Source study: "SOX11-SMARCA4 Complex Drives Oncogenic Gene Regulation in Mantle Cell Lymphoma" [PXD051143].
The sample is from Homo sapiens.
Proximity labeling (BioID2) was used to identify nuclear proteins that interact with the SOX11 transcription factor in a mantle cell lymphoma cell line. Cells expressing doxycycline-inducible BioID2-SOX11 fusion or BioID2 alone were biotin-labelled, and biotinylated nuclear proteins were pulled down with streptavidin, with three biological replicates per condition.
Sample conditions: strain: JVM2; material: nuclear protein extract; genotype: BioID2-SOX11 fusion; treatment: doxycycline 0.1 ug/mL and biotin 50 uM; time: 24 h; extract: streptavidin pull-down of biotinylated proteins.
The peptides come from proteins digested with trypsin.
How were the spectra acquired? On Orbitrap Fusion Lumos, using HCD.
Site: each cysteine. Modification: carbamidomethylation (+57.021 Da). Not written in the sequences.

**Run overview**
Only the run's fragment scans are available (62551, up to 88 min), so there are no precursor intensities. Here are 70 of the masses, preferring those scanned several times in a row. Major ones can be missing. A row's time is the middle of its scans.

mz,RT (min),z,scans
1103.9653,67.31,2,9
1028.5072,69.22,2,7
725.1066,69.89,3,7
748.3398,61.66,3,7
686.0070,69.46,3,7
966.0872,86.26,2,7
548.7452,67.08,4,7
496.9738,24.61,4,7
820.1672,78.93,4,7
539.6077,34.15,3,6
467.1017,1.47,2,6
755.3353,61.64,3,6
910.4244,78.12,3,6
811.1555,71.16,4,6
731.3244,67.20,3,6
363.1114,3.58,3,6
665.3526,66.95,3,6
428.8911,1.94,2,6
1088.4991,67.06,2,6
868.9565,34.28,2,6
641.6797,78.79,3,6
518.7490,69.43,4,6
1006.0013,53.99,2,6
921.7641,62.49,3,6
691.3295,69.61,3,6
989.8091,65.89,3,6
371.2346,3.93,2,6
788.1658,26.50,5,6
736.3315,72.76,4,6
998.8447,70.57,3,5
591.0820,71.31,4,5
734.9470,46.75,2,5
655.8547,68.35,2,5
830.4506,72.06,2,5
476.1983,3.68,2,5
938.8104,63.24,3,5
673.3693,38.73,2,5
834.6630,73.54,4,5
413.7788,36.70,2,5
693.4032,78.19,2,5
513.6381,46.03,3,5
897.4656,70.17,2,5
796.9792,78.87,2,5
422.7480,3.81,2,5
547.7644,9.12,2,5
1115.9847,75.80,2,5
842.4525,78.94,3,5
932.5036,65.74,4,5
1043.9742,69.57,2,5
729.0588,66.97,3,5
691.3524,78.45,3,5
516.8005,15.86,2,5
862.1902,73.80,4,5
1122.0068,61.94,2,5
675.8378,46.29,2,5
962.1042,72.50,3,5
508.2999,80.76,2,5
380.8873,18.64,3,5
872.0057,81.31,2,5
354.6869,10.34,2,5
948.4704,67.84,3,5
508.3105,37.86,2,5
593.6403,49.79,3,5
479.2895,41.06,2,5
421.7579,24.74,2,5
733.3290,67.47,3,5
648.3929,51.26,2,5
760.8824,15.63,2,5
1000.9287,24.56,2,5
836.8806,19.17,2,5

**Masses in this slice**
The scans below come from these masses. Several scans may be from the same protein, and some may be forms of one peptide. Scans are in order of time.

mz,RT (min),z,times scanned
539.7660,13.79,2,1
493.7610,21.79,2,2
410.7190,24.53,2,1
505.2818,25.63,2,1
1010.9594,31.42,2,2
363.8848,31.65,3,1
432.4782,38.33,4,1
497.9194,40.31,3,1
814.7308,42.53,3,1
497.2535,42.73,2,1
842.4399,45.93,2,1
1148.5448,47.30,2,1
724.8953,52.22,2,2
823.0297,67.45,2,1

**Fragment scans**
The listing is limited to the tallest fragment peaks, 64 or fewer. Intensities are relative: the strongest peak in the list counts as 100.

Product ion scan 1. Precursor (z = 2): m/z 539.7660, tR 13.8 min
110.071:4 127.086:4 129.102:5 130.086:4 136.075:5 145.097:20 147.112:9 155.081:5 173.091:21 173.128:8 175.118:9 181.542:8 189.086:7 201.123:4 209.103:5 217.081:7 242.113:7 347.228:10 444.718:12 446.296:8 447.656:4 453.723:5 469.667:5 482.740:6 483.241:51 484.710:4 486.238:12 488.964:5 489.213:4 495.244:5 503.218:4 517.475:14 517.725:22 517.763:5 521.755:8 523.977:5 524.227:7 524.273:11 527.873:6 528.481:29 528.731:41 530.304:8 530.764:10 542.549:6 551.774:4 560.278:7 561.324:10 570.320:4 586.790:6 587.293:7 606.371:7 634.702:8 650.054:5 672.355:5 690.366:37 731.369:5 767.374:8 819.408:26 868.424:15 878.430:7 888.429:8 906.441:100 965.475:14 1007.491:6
Match: ATSEEDVSIK (99%)
Peak labels: 129.102 y1-18 | 130.086 y1-17 | 145.097 a2 | 147.112 y1 | 155.081 b2-18 | 173.091 b2 | 173.128 internal SI-28 | 189.086 internal TS | 201.123 internal SI | 217.081 internal SE | 242.113 b3-18 | 347.228 y3 | 444.718 y8-18^2 | 446.296 y4 | 453.723 y8^2 | 495.244 y9-18^2 | 530.764 precursor-18^2 | 561.324 y5 | 672.355 y6-18 | 690.366 y6 | 819.408 y7 | 888.429 y8-18 | 906.441 y8 | 1007.491 y9

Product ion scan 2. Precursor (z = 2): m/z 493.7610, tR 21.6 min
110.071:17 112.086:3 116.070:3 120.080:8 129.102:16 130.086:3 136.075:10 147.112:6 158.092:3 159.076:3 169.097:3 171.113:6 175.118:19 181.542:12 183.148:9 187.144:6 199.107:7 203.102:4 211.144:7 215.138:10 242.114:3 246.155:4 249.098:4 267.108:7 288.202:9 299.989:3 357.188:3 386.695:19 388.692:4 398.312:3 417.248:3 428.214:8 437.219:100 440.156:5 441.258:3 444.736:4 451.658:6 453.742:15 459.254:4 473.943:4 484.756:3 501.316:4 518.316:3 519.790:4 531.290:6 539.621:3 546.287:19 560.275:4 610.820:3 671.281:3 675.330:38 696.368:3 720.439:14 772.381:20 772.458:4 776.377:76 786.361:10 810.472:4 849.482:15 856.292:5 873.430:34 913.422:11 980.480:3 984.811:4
Match: LPTEEEIR (98%)
Peak labels: 112.086 R-17 immonium | 158.092 y1-17 | 171.113 internal PT-28 | 175.118 y1 | 183.148 a2 | 199.107 internal PT | 211.144 b2 | 288.202 y2 | 388.692 y6^2 | 417.248 y3 | 428.214 y7-18^2 | 437.219 y7^2 | 484.756 precursor-18^2 | 546.287 y4 | 675.330 y5 | 776.377 y6 | 873.430 y7

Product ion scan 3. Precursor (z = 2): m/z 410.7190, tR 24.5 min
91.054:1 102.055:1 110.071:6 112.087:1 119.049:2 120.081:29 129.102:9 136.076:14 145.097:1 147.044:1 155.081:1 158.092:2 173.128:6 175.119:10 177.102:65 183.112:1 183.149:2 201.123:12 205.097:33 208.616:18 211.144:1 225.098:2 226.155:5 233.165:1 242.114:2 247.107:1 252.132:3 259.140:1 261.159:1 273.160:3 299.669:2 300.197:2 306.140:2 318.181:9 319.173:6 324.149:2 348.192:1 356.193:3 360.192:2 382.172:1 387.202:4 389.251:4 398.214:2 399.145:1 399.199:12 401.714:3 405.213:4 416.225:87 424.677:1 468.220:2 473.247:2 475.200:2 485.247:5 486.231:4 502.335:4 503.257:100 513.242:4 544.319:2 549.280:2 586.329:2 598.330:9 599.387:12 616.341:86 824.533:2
Match: GFLSPGSR (99%)
Peak labels: 112.087 R-17 immonium | 120.081 F immonium | 155.081 internal PG | 158.092 y1-17 | 173.128 internal LS-28 | 175.119 y1 | 177.102 a2 | 183.112 internal LS-18 | 201.123 internal LS | 205.097 b2 | 208.616 y4^2 | 233.165 internal FL-28 | 242.114 internal SPG | 252.132 y5^2 | 261.159 internal FL | 299.669 y6-18^2 | 318.181 b3 | 319.173 y3 | 348.192 internal FLS | 387.202 b4-18 | 398.214 y4-18 | 399.199 y4-17 | 401.714 precursor-18^2 | 405.213 b4 | 416.225 y4 | 485.247 y5-18 | 486.231 y5-17 | 503.257 y5 | 598.330 y6-18 | 616.341 y6

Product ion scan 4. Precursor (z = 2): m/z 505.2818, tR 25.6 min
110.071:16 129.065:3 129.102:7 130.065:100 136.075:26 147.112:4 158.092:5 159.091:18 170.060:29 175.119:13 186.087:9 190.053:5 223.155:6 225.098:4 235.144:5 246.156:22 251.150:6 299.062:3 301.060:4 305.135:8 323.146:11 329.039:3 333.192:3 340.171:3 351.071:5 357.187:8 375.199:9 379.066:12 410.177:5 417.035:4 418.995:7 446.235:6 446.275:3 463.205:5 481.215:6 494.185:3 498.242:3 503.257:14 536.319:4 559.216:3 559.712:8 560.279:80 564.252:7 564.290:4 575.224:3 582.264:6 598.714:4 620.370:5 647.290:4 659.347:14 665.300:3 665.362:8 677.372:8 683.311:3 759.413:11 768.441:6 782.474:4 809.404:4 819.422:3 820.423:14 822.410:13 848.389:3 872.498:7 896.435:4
Match: HLNAQLWK (90%)
Peak labels: 110.071 H immonium | 129.102 y1-18 | 147.112 y1 | 159.091 W immonium | 223.155 a2 | 251.150 b2 | 333.192 y2 | 446.275 y3 | 564.290 b5 | 677.372 b6 | 759.413 y6 | 872.498 y7

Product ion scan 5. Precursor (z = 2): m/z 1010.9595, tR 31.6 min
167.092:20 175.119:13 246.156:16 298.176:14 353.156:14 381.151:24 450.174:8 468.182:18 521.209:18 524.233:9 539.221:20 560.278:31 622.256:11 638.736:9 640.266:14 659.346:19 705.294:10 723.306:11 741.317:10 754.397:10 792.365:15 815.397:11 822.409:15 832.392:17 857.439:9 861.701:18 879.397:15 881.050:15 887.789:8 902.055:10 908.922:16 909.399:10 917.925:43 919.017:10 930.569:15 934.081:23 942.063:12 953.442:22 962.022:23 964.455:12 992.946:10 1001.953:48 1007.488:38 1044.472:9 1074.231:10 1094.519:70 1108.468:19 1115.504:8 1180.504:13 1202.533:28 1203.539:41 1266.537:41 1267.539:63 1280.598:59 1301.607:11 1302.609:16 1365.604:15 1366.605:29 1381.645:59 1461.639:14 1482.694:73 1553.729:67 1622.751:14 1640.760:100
Match: ELDPSLVSAN(+0.98)DSPSGM(+15.99)QTR (40%) / none of these (60%)
Peak labels: 175.119 y1 | 524.233 b5-18 | 754.397 b7 | 792.365 y7 | 832.392 y16^2 | 879.397 y8 | 1001.953 precursor-18^2 | 1180.504 y11 | 1267.539 y12 | 1366.605 y13 | 1461.639 y14-18

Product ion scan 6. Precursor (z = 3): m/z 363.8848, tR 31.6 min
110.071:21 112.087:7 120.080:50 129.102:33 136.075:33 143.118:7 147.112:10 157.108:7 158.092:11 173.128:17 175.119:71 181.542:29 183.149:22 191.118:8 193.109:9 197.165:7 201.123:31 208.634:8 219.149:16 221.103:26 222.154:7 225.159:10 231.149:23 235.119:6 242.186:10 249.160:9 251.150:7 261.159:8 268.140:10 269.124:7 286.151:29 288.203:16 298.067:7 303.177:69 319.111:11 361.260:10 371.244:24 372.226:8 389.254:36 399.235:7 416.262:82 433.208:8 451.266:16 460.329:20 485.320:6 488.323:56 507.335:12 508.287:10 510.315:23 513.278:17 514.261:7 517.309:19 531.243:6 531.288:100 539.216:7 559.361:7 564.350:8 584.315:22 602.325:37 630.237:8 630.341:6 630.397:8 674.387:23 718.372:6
Match: KLFVADLQR (99%)
Peak labels: 112.087 R-17 immonium | 120.080 F immonium | 157.108 y1-18 | 158.092 y1-17 | 175.119 y1 | 208.634 y3^2 | 225.159 b2-17 | 242.186 b2 | 261.159 internal LF | 286.151 y2-17 | 303.177 y2 | 361.260 a3 | 371.244 b3-18 | 372.226 b3-17 | 389.254 b3 | 399.235 y3-17 | 416.262 y3 | 433.208 internal FVAD | 460.329 a4 | 488.323 b4 | 513.278 y4-18 | 514.261 y4-17 | 531.288 y4 | 559.361 b5 | 584.315 y5-18 | 602.325 y5 | 674.387 b6

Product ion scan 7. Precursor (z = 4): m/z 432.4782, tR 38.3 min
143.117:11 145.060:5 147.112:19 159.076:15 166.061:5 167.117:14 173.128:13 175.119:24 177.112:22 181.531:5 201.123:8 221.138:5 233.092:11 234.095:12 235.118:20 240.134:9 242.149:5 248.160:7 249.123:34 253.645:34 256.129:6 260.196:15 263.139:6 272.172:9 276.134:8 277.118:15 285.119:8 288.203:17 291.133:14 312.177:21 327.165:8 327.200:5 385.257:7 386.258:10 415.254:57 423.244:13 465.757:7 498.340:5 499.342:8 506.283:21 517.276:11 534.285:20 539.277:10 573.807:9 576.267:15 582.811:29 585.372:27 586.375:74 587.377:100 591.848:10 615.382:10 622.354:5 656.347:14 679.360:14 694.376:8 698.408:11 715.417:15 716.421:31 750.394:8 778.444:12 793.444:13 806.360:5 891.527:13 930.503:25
Match: SAGSLFPHHGTFEVIK (99%)
Peak labels: 147.112 y1 | 159.076 b2 | 260.196 y2 | 285.119 b4-18 | 465.757 y8^2 | 534.285 y9^2 | 573.807 y10-18^2 | 582.811 y10^2 | 656.347 y11^2 | 793.444 y7 | 930.503 y8

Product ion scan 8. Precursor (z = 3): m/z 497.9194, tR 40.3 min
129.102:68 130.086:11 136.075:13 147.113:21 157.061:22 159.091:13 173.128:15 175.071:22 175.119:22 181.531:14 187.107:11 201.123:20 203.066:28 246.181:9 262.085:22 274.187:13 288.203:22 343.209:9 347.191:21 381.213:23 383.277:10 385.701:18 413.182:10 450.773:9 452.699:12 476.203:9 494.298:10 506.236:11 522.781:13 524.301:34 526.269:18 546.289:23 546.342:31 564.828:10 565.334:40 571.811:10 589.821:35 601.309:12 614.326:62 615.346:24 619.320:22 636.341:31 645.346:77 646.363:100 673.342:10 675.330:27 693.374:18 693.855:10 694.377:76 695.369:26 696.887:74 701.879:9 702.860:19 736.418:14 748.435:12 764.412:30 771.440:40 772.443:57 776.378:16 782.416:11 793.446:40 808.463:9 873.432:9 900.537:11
Against scan 2, the neutral mass is about 505.23 Da heavier. Recurring here: that scan's y1, y2, y4, y5, y6 and y7.
Match: SDFRLPTEEEIR (99%)
Peak labels: 175.071 a2 | 175.119 y1 | 203.066 b2 | 288.203 y2 | 506.236 b4 | 546.289 y4 | 571.811 y9^2 | 601.309 b5-18 | 619.320 b5 | 636.341 y10-18^2 | 645.346 y10^2 | 675.330 y5 | 693.855 y11-18^2 | 702.860 y11^2 | 776.378 y6 | 873.432 y7
Probable co-eluting peptide: SDVEAIFSK, 2+, precursor 498.26. Ions: 147.113 y1 | 381.213 y3 | 494.298 y4 | 565.334 y5 | 694.377 y6 | 793.446 y7

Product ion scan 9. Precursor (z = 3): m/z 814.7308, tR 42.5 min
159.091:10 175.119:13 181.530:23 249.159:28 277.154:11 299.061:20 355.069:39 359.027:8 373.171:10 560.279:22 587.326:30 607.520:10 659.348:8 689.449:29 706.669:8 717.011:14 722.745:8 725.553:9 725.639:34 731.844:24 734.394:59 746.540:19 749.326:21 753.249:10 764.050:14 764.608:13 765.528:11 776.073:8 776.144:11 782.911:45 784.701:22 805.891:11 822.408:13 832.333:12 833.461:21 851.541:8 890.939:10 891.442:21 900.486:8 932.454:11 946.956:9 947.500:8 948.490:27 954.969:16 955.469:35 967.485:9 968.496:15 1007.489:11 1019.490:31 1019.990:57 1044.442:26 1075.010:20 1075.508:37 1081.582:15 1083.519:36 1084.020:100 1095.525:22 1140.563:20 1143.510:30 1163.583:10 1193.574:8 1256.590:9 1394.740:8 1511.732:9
Match: YLQEQNRPYSSQDVFGNLQR (99%)
Peak labels: 175.119 y1 | 249.159 a2 | 277.154 b2 | 587.326 y5 | 734.394 y6 | 833.461 y7 | 890.939 y15^2 | 891.442 y15^2 iso1 | 932.454 b7 | 948.490 y8 | 954.969 y16^2 | 955.469 y16^2 iso1 | 1019.490 y17^2 | 1019.990 y17^2 iso1 | 1075.010 y18-17^2 | 1075.508 y18-17^2 iso1 | 1083.519 y18^2 | 1163.583 y10

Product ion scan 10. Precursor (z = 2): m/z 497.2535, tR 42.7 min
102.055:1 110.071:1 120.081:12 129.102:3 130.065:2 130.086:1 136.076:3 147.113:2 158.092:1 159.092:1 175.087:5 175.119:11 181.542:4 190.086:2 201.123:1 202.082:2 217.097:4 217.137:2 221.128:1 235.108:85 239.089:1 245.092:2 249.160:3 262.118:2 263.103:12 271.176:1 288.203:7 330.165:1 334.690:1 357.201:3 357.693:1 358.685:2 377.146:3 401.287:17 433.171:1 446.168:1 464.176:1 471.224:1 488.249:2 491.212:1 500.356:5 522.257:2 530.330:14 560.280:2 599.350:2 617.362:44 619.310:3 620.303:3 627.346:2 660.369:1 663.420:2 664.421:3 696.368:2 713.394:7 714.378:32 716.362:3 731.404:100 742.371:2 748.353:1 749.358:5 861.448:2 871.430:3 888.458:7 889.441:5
Match: DFNSELLR (99%)
Peak labels: 102.055 E immonium | 120.081 F immonium | 158.092 y1-17 | 175.119 y1 | 202.082 internal NS | 235.108 a2 | 245.092 b2-18 | 262.118 internal FN | 263.103 b2 | 271.176 y2-17 | 288.203 y2 | 330.165 internal SEL | 357.201 y6-18^2 | 357.693 y6-17^2 | 377.146 b3 | 401.287 y3 | 446.168 b4-18 | 464.176 b4 | 488.249 precursor-18^2 | 530.330 y4 | 599.350 y5-18 | 617.362 y5 | 713.394 y6-18 | 714.378 y6-17 | 731.404 y6 | 861.448 y7-17

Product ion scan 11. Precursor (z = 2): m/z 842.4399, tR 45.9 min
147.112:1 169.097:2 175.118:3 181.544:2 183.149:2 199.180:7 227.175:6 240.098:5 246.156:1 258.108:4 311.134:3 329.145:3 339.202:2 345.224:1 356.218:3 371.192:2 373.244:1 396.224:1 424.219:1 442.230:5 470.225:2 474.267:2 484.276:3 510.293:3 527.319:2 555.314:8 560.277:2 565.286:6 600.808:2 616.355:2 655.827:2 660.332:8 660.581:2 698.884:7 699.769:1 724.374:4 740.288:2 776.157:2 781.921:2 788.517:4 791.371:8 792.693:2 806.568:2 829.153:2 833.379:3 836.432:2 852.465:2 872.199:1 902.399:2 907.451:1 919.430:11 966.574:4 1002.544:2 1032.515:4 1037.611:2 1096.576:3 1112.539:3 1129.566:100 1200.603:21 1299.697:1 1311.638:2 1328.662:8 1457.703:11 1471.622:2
Match: LIEQAPIQMGEEAVR (99%)
Peak labels: 169.097 internal AP | 175.118 y1 | 199.180 a2 | 227.175 b2 | 240.098 internal EQ-18 | 258.108 internal EQ | 311.134 internal EQA-18 | 329.145 internal EQA | 339.202 internal PIQ | 345.224 y3 | 356.218 b3 | 371.192 internal IEQ | 442.230 internal IEQA | 474.267 y4 | 484.276 b4 | 527.319 a5 | 555.314 b5 | 565.286 y10^2 | 600.808 y11^2 | 655.827 y12-18^2 | 660.332 y6 | 791.371 y7 | 902.399 y8-17 | 919.430 y8 | 1032.515 y9 | 1112.539 y10-17 | 1129.566 y10 | 1200.603 y11 | 1311.638 y12-17 | 1328.662 y12 | 1457.703 y13

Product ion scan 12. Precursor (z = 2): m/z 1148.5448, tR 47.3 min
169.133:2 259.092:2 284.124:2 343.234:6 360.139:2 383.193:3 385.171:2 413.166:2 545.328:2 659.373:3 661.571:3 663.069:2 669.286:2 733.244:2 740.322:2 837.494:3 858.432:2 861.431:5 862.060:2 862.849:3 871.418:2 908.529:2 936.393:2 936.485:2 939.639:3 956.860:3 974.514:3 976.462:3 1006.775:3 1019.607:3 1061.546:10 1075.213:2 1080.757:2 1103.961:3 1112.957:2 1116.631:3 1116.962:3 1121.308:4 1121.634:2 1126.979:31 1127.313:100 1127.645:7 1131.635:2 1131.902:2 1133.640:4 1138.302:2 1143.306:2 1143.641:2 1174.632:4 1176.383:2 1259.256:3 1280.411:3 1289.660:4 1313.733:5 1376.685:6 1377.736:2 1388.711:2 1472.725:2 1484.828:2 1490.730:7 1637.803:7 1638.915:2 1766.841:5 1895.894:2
Match: EVATEEFNSDISLSDNTTPVK (99%)
Peak labels: 343.234 y3 | 360.139 internal TEE | 383.193 b4-18 | 545.328 y5 | 659.373 y6 | 861.431 y8 | 974.514 y9 | 1061.546 y10 | 1174.632 y11 | 1289.660 y12 | 1376.685 y13 | 1472.725 y14-18 | 1490.730 y14 | 1637.803 y15 | 1766.841 y16 | 1895.894 y17

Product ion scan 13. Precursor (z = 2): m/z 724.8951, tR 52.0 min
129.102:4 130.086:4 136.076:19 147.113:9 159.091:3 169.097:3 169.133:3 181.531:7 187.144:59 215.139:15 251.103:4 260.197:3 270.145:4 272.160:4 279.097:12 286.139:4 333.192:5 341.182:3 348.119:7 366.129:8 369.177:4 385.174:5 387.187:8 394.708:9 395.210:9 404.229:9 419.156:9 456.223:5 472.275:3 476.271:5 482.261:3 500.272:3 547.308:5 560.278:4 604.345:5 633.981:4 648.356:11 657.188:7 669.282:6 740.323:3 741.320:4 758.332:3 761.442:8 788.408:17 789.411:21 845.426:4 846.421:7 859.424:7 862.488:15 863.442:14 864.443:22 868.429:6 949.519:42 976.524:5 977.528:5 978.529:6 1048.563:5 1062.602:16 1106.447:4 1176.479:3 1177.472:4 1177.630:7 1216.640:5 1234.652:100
Match: TIGDLSTLTASEIK (99%)
Peak labels: 129.102 y1-18 | 130.086 y1-17 | 147.113 y1 | 187.144 a2 | 215.139 b2 | 260.197 y2 | 272.160 b3 | 286.139 internal IGD | 369.177 b4-18 | 387.187 b4 | 472.275 a5 | 476.271 y4 | 482.261 b5-18 | 500.272 b5 | 547.308 y5 | 648.356 y6 | 761.442 y7 | 862.488 y8 | 949.519 y9 | 1062.602 y10 | 1177.630 y11 | 1216.640 y12-18 | 1234.652 y12

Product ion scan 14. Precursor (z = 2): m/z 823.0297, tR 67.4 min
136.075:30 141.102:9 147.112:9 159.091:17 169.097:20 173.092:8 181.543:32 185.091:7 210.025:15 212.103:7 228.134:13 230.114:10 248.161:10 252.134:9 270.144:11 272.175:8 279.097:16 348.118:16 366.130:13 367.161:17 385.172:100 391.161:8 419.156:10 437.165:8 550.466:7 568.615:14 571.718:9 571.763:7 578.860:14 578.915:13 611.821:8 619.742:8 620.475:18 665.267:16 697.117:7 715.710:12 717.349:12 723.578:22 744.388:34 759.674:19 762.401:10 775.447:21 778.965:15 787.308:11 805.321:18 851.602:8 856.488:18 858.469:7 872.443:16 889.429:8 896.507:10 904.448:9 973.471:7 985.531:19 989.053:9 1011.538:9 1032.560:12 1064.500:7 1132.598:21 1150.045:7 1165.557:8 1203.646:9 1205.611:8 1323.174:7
Match: unknown

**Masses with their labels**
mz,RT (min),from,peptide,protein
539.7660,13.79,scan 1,ATSEEDVSIK,RIF1
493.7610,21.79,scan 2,LPTEEEIR,TAF1 (or a close relative)
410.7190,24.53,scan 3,GFLSPGSR,RIF1
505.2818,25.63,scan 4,HLNAQLWK,ATXN7
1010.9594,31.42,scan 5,ELDPSLVSAN(+0.98)DSPSGM(+15.99)QTR (only a guess),"RIF1, if the peptide is right"
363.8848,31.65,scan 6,KLFVADLQR,KAT2A
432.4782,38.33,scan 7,SAGSLFPHHGTFEVIK,MED17
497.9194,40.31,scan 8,SDFRLPTEEEIR,TAF1 (or a close relative)
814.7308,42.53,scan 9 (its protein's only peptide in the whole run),YLQEQNRPYSSQDVFGNLQR,PSMC3IP (rests on one peptide)
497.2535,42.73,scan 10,DFNSELLR,MED17
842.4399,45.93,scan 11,LIEQAPIQMGEEAVR,RIF1
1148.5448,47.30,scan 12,EVATEEFNSDISLSDNTTPVK,RIF1
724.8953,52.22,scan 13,TIGDLSTLTASEIK,RIF1
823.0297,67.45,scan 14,unassigned,-

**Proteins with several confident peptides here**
- Scans 1, 3, 11, 12 and 13: 5 peptides of Telomere-associated protein RIF1 (RIF1, Q5UIP0). These scans cover residues 169-183, 1606-1615, 1963-1983, 2257-2264 and 2329-2342 of its 2472 residues. Scan 5 may belong here too.
- Scans 2 and 8: 2 peptides of Transcription initiation factor TFIID subunit 1 (TAF1, P21675). These scans cover residues 887-898 of its 1893 residues. Each could also come from a close relative.
- Scans 7 and 10: 2 peptides of Mediator of RNA polymerase II transcription subunit 17 (MED17, Q9NVC6). These scans cover residues 182-189 and 211-226 of its 651 residues.